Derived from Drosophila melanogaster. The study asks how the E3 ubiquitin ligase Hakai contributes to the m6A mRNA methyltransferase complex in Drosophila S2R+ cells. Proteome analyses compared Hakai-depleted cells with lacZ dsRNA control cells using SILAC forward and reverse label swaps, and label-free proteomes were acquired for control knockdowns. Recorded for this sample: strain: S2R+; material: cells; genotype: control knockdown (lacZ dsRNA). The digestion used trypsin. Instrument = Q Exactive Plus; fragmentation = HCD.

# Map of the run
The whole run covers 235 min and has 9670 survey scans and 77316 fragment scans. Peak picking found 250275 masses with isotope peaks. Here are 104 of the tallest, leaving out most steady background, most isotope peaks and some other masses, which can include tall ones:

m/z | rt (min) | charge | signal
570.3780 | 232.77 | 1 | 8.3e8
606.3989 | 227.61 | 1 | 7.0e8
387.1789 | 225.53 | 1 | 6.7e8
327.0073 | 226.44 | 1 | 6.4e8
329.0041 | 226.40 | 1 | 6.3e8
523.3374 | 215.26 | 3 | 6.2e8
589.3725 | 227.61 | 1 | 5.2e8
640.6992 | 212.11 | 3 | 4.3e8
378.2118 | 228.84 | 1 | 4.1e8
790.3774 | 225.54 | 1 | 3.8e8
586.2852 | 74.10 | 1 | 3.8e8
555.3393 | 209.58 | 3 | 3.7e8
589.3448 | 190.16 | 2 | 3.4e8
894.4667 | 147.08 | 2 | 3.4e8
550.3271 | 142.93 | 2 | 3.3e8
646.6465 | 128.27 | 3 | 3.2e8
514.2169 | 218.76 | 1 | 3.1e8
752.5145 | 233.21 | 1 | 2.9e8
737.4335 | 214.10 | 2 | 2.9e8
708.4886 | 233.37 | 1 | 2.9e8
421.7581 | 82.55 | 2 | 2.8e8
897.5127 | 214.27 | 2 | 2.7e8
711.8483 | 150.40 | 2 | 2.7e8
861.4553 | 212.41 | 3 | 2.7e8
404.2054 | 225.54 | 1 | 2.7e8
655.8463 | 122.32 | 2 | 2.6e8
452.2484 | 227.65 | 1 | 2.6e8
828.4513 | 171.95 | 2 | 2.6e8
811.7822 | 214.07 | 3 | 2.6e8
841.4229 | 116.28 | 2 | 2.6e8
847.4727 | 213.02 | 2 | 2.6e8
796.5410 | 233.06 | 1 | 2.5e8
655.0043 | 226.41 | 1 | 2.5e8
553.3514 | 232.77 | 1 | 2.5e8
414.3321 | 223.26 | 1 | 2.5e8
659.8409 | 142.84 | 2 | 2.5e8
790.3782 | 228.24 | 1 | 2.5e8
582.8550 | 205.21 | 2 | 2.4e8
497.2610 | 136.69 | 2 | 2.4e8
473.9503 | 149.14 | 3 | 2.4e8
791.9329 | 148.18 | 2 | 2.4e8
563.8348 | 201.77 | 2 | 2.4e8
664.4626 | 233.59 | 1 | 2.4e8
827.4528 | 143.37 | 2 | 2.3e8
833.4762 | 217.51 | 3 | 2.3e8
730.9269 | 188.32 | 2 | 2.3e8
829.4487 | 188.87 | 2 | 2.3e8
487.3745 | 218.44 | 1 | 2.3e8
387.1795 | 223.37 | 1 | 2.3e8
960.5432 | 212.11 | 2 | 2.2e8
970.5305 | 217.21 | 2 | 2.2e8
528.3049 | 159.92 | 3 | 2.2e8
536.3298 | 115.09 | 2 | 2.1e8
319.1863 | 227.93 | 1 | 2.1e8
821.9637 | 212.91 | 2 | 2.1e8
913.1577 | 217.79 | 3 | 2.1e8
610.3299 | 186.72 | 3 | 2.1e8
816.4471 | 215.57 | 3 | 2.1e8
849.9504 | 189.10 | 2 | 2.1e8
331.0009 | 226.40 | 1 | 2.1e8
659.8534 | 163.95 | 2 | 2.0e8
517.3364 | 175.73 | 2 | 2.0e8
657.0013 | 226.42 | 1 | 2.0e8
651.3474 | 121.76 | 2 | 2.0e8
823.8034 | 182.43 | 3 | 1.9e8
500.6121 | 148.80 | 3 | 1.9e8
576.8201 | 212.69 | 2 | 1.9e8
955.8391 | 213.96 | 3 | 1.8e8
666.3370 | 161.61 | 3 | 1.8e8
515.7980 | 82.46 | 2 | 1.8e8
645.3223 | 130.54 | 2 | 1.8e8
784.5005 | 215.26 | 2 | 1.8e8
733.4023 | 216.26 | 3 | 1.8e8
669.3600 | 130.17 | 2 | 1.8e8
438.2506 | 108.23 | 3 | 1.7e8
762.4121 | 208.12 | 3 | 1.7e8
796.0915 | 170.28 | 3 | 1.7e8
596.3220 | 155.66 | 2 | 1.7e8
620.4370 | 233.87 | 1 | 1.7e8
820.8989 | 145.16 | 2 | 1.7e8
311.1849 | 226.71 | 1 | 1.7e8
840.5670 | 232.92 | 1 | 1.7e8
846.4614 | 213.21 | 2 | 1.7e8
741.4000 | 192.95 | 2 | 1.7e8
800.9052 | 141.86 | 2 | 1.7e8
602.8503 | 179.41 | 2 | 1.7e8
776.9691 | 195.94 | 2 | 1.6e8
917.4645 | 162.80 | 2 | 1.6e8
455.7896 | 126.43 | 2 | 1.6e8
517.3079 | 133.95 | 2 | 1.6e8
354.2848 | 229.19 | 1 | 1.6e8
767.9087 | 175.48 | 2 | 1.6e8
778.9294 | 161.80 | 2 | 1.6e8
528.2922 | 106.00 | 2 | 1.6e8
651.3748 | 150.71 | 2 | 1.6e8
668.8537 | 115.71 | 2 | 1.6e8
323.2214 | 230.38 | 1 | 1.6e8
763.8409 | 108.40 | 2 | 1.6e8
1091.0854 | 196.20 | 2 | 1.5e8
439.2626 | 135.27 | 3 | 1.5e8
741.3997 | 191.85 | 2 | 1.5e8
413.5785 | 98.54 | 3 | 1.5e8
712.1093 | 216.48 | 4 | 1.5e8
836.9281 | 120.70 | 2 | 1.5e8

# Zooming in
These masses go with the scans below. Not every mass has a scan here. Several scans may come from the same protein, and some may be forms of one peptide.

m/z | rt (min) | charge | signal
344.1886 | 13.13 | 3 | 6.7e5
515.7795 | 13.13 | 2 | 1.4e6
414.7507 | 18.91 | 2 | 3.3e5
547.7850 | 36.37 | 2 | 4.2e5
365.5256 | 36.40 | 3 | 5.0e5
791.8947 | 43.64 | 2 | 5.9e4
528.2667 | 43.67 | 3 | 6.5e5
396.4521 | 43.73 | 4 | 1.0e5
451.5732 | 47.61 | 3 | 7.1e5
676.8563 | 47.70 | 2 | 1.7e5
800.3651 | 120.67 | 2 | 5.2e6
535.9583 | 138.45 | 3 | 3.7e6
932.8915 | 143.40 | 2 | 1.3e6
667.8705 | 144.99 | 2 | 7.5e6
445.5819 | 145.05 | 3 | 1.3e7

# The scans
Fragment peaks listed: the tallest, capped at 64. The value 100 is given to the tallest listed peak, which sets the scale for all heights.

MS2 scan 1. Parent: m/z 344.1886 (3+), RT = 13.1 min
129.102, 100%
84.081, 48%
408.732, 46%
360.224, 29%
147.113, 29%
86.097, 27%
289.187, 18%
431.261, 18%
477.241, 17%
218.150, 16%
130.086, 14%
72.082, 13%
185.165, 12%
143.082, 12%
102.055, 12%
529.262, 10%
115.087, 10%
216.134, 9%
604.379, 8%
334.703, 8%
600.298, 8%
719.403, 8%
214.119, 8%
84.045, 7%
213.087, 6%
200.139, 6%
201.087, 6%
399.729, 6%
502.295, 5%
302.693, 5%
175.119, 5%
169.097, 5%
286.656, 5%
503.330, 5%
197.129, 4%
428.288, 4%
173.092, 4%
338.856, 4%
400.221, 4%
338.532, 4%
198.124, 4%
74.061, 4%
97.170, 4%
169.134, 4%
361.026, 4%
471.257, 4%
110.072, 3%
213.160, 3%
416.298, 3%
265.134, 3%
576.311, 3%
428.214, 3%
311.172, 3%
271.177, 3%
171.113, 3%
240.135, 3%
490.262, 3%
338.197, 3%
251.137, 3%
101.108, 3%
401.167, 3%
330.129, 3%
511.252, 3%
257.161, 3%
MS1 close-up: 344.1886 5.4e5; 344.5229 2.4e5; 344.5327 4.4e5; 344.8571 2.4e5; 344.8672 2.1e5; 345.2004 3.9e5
Candidates, best first: {"AKAEEAAAAAK": "confident, 99%"}
Annotation:
147.11: y(1)+
74.06: y(1)++
218.15: y(2)+
289.19: y(3)+
360.22: y(4)+
431.26: y(5)+
216.13: y(5)++
502.30: y(6)+
200.14: b(2)+
271.18: b(3)+
400.22: b(4)+
529.26: b(5)+
265.13: b(5)++
600.30: b(6)+
129.10: y(1)-H2O+
130.09: y(1)-NH3+
471.26: y(10)-H2O++
511.25: b(5)-H2O+
214.12: int(AAA)
330.13: int(AEE)
401.17: int(AEEA)
84.05: immonium E-H2O
84.08: immonium K-NH3
101.11: immonium K
102.06: immonium E

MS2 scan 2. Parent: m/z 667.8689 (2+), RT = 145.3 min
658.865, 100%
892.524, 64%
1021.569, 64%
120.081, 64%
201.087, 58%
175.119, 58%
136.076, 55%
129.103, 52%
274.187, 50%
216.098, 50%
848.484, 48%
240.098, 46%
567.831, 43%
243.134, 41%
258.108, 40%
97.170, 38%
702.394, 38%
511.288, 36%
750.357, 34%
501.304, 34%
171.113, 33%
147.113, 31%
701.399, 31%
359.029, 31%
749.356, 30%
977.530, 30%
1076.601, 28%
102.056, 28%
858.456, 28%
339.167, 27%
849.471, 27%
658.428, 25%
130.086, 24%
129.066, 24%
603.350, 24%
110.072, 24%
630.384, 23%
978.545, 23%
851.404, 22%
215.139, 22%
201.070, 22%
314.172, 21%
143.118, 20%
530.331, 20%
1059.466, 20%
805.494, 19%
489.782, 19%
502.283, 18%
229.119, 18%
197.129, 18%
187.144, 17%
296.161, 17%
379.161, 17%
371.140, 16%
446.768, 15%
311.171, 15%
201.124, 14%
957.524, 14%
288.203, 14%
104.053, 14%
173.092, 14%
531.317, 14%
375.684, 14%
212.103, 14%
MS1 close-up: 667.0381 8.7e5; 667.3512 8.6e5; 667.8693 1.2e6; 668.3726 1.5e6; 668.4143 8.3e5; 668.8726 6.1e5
Candidates, best first: {"EAIESFKELLR": "confident, 99%"}
Annotation:
175.12: y(1)+
288.20: y(2)+
530.33: y(4)+
658.43: y(5)+
805.49: y(6)+
892.52: y(7)+
446.77: y(7)++
1021.57: y(8)+
511.29: y(8)++
567.83: y(9)++
603.35: y(10)++
201.09: b(2)+
314.17: b(3)+
502.28: y(8)-H2O++
296.16: b(3)-H2O+
102.06: a(1)+
173.09: a(2)+
658.87: parent-H2O++
120.08: immonium F
Probably co-isolated: EQVEFAVEAIAK (2+), giving y(1)+ 147.11, b(2)+ 258.11, y(5)+ 531.32, y(6)+ 630.38, y(8)+ 848.48, y(9)+ 977.53, y(10)+ 1076.60

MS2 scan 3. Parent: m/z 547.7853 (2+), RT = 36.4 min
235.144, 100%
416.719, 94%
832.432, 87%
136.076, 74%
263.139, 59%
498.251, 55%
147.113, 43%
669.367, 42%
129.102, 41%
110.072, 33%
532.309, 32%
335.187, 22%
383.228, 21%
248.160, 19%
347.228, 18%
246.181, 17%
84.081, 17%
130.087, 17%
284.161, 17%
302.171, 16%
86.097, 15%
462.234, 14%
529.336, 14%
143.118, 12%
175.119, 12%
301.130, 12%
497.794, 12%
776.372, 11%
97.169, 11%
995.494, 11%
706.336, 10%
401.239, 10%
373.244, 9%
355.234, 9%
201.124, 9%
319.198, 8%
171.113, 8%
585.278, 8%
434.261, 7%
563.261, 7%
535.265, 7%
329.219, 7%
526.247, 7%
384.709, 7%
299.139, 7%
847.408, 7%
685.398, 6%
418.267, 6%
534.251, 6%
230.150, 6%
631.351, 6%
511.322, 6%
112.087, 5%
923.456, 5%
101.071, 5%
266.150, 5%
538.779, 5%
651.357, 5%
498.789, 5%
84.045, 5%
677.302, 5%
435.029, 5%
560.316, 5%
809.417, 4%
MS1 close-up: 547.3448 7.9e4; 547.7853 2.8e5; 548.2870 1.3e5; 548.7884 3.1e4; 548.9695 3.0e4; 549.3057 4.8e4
Candidates, best first: {"VYYHNVATK": "confident, 99%"}
Annotation:
147.11: y(1)+
248.16: y(2)+
319.20: y(3)+
418.27: y(4)+
532.31: y(5)+
669.37: y(6)+
335.19: y(6)++
832.43: y(7)+
416.72: y(7)++
995.49: y(8)+
498.25: y(8)++
263.14: b(2)+
563.26: b(4)+
677.30: b(5)+
776.37: b(6)+
847.41: b(7)+
129.10: y(1)-H2O+
130.09: y(1)-NH3+
230.15: y(2)-H2O+
302.17: y(3)-NH3+
401.24: y(4)-NH3+
201.12: y(4)-NH3++
651.36: y(6)-H2O+
235.14: a(2)+
535.27: a(4)+
538.78: parent-H2O++
143.12: int(VA-CO)
171.11: int(VA)
301.13: int(YH)
84.08: immonium K-NH3
110.07: immonium H
136.08: immonium Y

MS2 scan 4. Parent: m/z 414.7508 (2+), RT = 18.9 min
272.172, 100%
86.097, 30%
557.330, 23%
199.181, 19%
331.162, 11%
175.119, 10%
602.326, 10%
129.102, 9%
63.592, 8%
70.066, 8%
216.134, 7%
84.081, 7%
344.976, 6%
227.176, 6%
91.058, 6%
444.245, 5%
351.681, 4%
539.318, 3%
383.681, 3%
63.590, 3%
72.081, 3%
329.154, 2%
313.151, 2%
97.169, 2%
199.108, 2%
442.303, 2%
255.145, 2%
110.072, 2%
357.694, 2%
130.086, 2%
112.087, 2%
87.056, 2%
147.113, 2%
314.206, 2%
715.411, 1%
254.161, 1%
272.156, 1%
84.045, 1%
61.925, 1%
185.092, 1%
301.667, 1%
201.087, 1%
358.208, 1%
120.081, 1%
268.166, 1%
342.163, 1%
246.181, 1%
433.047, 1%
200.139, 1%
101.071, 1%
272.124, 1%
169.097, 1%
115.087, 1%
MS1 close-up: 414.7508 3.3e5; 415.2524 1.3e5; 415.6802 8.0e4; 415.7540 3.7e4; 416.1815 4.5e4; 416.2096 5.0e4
Candidates, best first: {"IISKDPR": "confident, 99%"}
Annotation:
175.12: y(1)+
272.17: y(2)+
602.33: y(5)+
301.67: y(5)++
715.41: y(6)+
358.21: y(6)++
227.18: b(2)+
314.21: b(3)+
442.30: b(4)+
557.33: b(5)+
254.16: y(2)-H2O+
255.15: y(2)-NH3+
539.32: b(5)-H2O+
199.18: a(2)+
216.13: int(SK)
313.15: int(SKD-H2O)
331.16: int(SKD)
444.25: int(ISKD)
70.07: immonium P
84.08: immonium K-NH3
86.10: immonium L/I
112.09: immonium R-NH3

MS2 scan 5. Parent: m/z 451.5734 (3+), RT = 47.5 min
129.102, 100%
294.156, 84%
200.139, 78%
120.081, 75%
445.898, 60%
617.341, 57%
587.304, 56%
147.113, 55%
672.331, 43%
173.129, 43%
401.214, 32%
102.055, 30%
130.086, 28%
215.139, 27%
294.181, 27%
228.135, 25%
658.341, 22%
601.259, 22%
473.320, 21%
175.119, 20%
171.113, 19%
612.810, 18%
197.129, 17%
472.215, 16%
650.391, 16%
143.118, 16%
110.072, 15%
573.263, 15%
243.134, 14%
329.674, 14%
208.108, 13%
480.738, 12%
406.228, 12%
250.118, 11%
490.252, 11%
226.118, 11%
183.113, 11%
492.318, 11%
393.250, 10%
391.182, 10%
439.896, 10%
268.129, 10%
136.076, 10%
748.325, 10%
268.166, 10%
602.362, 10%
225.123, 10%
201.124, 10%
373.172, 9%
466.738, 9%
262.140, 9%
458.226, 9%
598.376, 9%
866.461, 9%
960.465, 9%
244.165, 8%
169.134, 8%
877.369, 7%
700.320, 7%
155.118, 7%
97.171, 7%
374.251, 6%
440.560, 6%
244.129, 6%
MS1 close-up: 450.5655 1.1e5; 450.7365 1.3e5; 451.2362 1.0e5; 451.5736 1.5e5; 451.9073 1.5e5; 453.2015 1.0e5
Candidates, best first: {"KDDKSESAVVFK": "confident, 99%"}
Annotation:
147.11: y(1)+
294.18: y(2)+
393.25: y(3)+
197.13: y(3)++
492.32: y(4)+
650.39: y(6)+
866.46: y(8)+
612.81: y(11)++
244.13: b(2)+
960.47: b(9)+
480.74: b(9)++
129.10: y(1)-H2O+
130.09: y(1)-NH3+
226.12: b(2)-H2O+
445.90: parent-NH3+++
102.06: immonium E
120.08: immonium F

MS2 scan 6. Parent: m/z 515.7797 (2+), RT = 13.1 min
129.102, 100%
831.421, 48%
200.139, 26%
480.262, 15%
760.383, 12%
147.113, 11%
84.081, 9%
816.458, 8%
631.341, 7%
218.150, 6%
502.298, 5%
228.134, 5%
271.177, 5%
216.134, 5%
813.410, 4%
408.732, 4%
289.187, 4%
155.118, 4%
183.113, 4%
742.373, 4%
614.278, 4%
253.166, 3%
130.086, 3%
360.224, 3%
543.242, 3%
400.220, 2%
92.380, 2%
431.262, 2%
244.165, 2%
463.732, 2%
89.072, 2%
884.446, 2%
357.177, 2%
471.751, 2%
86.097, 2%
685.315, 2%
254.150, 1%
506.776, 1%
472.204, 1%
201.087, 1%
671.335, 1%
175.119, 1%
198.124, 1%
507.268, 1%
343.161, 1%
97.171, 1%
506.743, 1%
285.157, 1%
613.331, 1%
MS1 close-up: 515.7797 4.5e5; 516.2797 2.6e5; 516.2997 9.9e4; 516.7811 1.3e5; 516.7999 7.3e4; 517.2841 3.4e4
The same neutral mass as scan 1, at another charge and at about the same time. The peaks in common include that scan's b(4)+, y(1)+, y(2)+, y(3)+, y(4)+, y(5)+, y(5)++ and y(6)+.
Candidates, best first: {"AKAEEAAAAAK": "confident, 99%"}
Annotation:
147.11: y(1)+
218.15: y(2)+
289.19: y(3)+
360.22: y(4)+
431.26: y(5)+
216.13: y(5)++
502.30: y(6)+
631.34: y(7)+
760.38: y(8)+
831.42: y(9)+
480.26: y(10)++
200.14: b(2)+
271.18: b(3)+
400.22: b(4)+
671.34: b(7)+
742.37: b(8)+
813.41: b(9)+
884.45: b(10)+
129.10: y(1)-H2O+
130.09: y(1)-NH3+
613.33: y(7)-H2O+
471.75: y(10)-NH3++
183.11: b(2)-NH3+
253.17: b(3)-H2O+
254.15: b(3)-NH3+
506.78: parent-H2O++
507.27: parent-NH3++
201.09: int(AE)
285.16: int(AAAA)
343.16: int(EAAA)
84.08: immonium K-NH3

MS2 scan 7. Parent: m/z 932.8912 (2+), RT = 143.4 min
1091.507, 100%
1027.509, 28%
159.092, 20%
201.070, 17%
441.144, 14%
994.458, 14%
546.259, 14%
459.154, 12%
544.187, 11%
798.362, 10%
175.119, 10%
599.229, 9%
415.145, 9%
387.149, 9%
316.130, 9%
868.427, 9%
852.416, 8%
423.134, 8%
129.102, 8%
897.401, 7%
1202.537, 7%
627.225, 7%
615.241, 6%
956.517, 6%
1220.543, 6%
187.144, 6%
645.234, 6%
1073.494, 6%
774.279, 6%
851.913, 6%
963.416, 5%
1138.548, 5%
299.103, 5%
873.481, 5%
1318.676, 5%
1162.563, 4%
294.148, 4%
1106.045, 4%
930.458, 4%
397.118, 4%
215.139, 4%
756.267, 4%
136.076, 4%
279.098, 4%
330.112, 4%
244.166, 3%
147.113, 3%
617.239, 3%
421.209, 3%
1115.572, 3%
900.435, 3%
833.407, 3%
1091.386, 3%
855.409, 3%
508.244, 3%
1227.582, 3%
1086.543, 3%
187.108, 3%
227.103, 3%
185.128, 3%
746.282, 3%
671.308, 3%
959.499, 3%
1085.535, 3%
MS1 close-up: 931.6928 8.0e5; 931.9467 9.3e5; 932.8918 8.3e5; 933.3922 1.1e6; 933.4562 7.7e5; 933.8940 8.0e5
Candidates, best first: {"ETC(nem)WEPPPEYVDM(ox)K": "confident, 99%"}
Annotation:
147.11: y(1)+
294.15: y(2)+
508.24: y(4)+
671.31: y(5)+
897.40: y(7)+
994.46: y(8)+
1091.51: y(9)+
546.26: y(9)++
1220.54: y(10)+
459.15: b(3)+
645.23: b(4)+
774.28: b(5)+
129.10: y(1)-H2O+
833.41: y(7)-CH4SO+
930.46: y(8)-CH4SO+
1027.51: y(9)-CH4SO+
1073.49: y(9)-H2O+
1202.54: y(10)-H2O+
441.14: b(3)-H2O+
627.23: b(4)-H2O+
756.27: b(5)-H2O+
617.24: a(4)+
746.28: a(5)+
227.10: int(EP)
316.13: int(WE)
330.11: int(TC(nem))
387.15: int(C(nem)W-CO)
415.15: int(C(nem)W)
421.21: int(EPPP)
544.19: int(C(nem)WE)
136.08: immonium Y
159.09: immonium W

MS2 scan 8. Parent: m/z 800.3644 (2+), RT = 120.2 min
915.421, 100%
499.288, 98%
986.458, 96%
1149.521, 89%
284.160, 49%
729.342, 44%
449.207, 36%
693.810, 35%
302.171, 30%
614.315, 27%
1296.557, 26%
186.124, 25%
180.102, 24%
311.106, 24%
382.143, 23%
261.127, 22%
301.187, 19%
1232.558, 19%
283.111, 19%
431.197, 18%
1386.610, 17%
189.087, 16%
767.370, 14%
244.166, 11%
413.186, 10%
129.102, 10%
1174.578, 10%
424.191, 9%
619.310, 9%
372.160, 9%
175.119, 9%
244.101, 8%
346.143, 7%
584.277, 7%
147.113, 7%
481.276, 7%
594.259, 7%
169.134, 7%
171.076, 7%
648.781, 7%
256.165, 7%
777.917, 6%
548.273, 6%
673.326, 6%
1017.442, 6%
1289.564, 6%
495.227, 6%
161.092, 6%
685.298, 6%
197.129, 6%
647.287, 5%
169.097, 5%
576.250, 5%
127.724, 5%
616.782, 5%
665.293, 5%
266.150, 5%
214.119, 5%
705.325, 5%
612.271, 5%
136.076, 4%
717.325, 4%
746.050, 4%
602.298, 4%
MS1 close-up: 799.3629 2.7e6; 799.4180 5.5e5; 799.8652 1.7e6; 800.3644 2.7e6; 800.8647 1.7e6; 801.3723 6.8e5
Candidates, best first: {"NVPSNANWDQC(nem)VK": "probable, 90%"}
Annotation:
147.11: y(1)+
602.30: y(4)+
717.33: y(5)+
1017.44: y(7)+
1289.56: y(10)+
1386.61: y(11)+
693.81: y(11)++
214.12: b(2)+
129.10: y(1)-H2O+
685.30: y(11)-NH3++
186.12: a(2)+
Probably co-isolated: STIM(ox)YAWDDPTGPK (2+), giving b(2)+ 189.09, y(2)+ 244.17, y(3)+ 301.19, b(3)+ 302.17, b(4)+ 449.21, y(5)+ 499.29, b(5)+ 612.27, y(6)+ 614.32, y(7)+ 729.34, y(8)+ 915.42, y(9)+ 986.46, y(10)+ 1149.52, y(11)+ 1296.56

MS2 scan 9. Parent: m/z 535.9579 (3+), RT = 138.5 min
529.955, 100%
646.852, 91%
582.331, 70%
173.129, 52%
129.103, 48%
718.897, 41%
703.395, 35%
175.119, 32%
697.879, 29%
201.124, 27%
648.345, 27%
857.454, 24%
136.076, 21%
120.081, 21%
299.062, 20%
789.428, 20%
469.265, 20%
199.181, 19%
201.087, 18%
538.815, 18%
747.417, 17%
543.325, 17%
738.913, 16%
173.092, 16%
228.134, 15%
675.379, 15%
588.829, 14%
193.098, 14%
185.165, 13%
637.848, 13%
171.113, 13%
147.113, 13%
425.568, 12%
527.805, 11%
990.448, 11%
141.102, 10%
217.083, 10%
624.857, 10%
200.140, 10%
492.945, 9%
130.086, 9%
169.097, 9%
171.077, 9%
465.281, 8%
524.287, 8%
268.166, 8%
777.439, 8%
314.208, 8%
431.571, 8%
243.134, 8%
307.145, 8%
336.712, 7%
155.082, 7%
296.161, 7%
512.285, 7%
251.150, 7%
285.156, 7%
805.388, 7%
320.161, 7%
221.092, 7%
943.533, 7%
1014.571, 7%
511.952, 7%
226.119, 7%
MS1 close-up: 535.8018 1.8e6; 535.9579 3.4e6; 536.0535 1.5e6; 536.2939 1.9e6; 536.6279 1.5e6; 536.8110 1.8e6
Against scan 2, this peptide measures about 271.13 Da heavier. Shared peaks include that scan's b(2)+ and y(1)+. Shifted by that mass, divided by the ion's charge: that scan's y(7)++ to 582.33 (y(9)++ here), y(8)++ to 646.85 (y(10)++ here), y(9)++ to 703.40 (y(11)++ here), y(10)++ to 738.91 (y(12)++ here).
Candidates, best first: {"EAIESFKELLRDR": "confident, 99%"}
Annotation:
175.12: y(1)+
336.71: y(5)++
465.28: y(7)++
538.82: y(8)++
582.33: y(9)++
646.85: y(10)++
431.57: y(10)+++
703.40: y(11)++
469.27: y(11)+++
738.91: y(12)++
492.95: y(12)+++
201.09: b(2)+
637.85: y(10)-H2O++
296.16: b(3)-H2O+
173.09: a(2)+
529.96: parent-H2O+++
120.08: immonium F

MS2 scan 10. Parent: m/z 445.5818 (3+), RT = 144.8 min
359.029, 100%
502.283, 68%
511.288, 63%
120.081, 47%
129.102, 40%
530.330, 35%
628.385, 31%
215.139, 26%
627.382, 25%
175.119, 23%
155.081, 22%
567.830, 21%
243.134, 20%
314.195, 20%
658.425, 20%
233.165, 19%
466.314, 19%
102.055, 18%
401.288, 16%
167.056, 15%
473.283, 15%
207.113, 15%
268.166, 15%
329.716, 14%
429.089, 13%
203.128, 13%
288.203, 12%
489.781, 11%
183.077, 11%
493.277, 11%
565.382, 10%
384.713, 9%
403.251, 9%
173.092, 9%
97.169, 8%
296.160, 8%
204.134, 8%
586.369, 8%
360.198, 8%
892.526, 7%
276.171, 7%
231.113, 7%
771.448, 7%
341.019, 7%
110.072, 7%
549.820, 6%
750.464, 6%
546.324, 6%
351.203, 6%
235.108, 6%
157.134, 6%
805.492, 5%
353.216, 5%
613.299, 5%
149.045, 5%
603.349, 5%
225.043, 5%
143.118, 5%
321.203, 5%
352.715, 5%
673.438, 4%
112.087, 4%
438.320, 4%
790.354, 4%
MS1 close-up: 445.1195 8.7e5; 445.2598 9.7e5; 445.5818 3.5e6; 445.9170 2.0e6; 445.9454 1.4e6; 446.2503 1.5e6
The same neutral mass as scan 2, in a different charge state and at about the same time. The peaks in common include that scan's y(2)+, y(4)+, y(5)+, y(6)+, y(7)+, y(8)++, y(9)++ and y(10)++.
Candidates, best first: {"EAIESFKELLR": "confident, 99%"}
Annotation:
175.12: y(1)+
288.20: y(2)+
401.29: y(3)+
530.33: y(4)+
658.43: y(5)+
329.72: y(5)++
805.49: y(6)+
403.25: y(6)++
892.53: y(7)+
511.29: y(8)++
567.83: y(9)++
603.35: y(10)++
321.20: y(5)-NH3++
502.28: y(8)-H2O++
183.08: b(2)-H2O+
296.16: b(3)-H2O+
102.06: a(1)+
173.09: a(2)+
112.09: immonium R-NH3
120.08: immonium F

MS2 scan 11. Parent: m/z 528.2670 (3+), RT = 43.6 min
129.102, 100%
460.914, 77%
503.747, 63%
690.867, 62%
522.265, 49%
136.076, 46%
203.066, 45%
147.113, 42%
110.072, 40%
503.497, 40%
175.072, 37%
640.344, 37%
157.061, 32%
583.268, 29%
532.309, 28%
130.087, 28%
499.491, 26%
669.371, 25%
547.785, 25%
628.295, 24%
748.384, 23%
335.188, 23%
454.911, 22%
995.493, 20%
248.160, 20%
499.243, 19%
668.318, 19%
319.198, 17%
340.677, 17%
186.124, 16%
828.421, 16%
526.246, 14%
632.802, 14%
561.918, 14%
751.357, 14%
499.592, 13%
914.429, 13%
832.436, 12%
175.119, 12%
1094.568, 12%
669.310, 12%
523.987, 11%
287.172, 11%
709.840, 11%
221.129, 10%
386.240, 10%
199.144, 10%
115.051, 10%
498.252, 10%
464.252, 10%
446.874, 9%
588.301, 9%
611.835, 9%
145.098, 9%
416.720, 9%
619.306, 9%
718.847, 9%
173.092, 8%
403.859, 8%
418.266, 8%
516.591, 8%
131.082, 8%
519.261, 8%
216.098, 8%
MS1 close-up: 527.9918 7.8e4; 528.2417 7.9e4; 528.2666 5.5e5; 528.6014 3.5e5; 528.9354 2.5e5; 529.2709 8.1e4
Relative to scan 3, the neutral mass is about 488.22 Da heavier. Recurring here: scan 3's y(4)+, y(5)+, y(6)+, y(6)++, y(7)+, y(7)++, y(8)+ and y(8)++. Moved by the same mass: scan 3's b(2)+ to 751.36 (b(7)+ here).
Candidates, best first: {"SDTGKVYYHNVATK": "confident, 99%"}
Annotation:
147.11: y(1)+
248.16: y(2)+
319.20: y(3)+
418.27: y(4)+
532.31: y(5)+
669.37: y(6)+
335.19: y(6)++
832.44: y(7)+
416.72: y(7)++
995.49: y(8)+
498.25: y(8)++
1094.57: y(9)+
547.79: y(9)++
611.84: y(10)++
640.34: y(11)++
690.87: y(12)++
460.91: y(12)+++
748.38: y(13)++
203.07: b(2)+
588.30: b(6)+
751.36: b(7)+
914.43: b(8)+
526.25: b(9)++
583.27: b(10)++
632.80: b(11)++
668.32: b(12)++
718.85: b(13)++
129.10: y(1)-H2O+
130.09: y(1)-NH3+
709.84: b(13)-H2O++
175.07: a(2)+
522.27: parent-H2O+++
145.10: int(AT-CO)
173.09: int(AT)
186.12: int(GK)
287.17: int(TGK)
386.24: int(TGKV)
110.07: immonium H
136.08: immonium Y

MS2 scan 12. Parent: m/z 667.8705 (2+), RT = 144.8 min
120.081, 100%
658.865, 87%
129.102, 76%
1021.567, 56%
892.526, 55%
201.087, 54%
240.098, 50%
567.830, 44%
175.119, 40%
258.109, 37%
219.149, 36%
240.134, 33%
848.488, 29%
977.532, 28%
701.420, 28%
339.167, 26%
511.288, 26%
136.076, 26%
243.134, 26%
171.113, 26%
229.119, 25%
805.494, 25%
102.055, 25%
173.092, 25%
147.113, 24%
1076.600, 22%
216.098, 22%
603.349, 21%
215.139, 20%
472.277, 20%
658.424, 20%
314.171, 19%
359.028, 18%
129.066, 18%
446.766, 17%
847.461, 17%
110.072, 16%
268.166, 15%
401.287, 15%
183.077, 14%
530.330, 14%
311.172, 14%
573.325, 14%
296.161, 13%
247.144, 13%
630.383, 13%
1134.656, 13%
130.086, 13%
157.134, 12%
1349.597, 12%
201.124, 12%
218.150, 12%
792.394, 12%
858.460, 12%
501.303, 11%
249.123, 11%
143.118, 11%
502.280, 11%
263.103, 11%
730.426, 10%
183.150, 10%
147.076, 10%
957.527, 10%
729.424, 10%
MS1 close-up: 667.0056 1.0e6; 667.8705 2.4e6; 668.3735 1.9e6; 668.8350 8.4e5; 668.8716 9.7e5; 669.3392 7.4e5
Same neutral mass as scan 10, at another charge and at about the same time. Recurring here: that scan's y(3)+, y(4)+, y(5)+, y(6)+, y(7)+, y(8)++, y(9)++ and y(10)++.
Candidates, best first: {"EAIESFKELLR": "confident, 99%"}
Annotation:
175.12: y(1)+
401.29: y(3)+
530.33: y(4)+
658.42: y(5)+
805.49: y(6)+
892.53: y(7)+
446.77: y(7)++
1021.57: y(8)+
511.29: y(8)++
1134.66: y(9)+
567.83: y(9)++
603.35: y(10)++
201.09: b(2)+
314.17: b(3)+
502.28: y(8)-H2O++
183.08: b(2)-H2O+
296.16: b(3)-H2O+
102.06: a(1)+
173.09: a(2)+
658.87: parent-H2O++
215.14: int(IE-CO)
243.13: int(IE)
120.08: immonium F
Probably co-isolated: EQVEFAVEAIAK (2+), giving y(1)+ 147.11, y(2)+ 218.15, b(2)+ 258.11, y(6)+ 630.38, y(7)+ 701.42, y(8)+ 848.49, y(9)+ 977.53, y(10)+ 1076.60

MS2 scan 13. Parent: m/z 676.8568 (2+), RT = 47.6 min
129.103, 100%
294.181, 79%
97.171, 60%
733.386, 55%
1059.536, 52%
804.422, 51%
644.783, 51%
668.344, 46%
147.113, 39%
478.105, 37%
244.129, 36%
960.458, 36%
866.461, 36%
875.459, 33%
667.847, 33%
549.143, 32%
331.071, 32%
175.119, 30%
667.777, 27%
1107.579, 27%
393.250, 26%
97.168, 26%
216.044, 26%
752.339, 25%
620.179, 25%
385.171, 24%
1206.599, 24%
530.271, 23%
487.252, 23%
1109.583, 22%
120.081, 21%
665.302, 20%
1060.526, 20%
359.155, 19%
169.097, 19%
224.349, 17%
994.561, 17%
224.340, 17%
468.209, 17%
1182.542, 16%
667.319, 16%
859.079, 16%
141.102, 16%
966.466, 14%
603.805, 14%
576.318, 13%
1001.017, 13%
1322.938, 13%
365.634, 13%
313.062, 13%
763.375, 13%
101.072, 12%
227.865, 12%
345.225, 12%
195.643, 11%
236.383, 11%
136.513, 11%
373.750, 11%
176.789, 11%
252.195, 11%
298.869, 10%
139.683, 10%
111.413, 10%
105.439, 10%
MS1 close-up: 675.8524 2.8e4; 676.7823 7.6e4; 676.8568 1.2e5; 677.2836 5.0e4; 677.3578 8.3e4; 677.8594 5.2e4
Same neutral mass as scan 5, at another charge and at about the same time. Recurring here: that scan's b(2)+, b(9)+, y(1)+, y(2)+, y(3)+ and y(8)+.
Candidates, best first: {"KDDKSESAVVFK": "confident, 99%"}
Annotation:
147.11: y(1)+
294.18: y(2)+
393.25: y(3)+
866.46: y(8)+
994.56: y(9)+
1109.58: y(10)+
244.13: b(2)+
359.16: b(3)+
487.25: b(4)+
960.46: b(9)+
1059.54: b(10)+
530.27: b(10)++
1206.60: b(11)+
603.81: b(11)++
129.10: y(1)-H2O+
667.85: parent-H2O++
668.34: parent-NH3++
120.08: immonium F

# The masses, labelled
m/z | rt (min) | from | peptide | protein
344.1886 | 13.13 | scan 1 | AKAEEAAAAAK | Prp40
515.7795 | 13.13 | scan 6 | AKAEEAAAAAK | Prp40
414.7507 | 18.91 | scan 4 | IISKDPR | Prp40
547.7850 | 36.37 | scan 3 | VYYHNVATK | Prp40
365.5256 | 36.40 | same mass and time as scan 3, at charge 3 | VYYHNVATK | Prp40
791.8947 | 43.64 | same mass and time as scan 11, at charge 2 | SDTGKVYYHNVATK | Prp40
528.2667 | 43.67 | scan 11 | SDTGKVYYHNVATK | Prp40
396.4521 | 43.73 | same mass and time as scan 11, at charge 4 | SDTGKVYYHNVATK | Prp40
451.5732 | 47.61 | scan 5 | KDDKSESAVVFK | Prp40
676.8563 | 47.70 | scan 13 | KDDKSESAVVFK | Prp40
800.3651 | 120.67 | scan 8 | NVPSNANWDQC(nem)VK | Prp40
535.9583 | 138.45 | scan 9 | EAIESFKELLRDR | Prp40
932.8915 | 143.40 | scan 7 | ETC(nem)WEPPPEYVDM(ox)K | Prp40
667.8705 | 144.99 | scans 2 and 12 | EAIESFKELLR | Prp40
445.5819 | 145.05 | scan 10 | EAIESFKELLR | Prp40

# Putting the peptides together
- Scans 1, 2, 3, 4, 5, 6, 7, 8, 9, 10, 11, 12 and 13: 9 peptides of LD24714p (Prp40, Q9VQK5). These scans cover residues 102-129, 132-142, 216-227 and 231-263 of its 806 residues.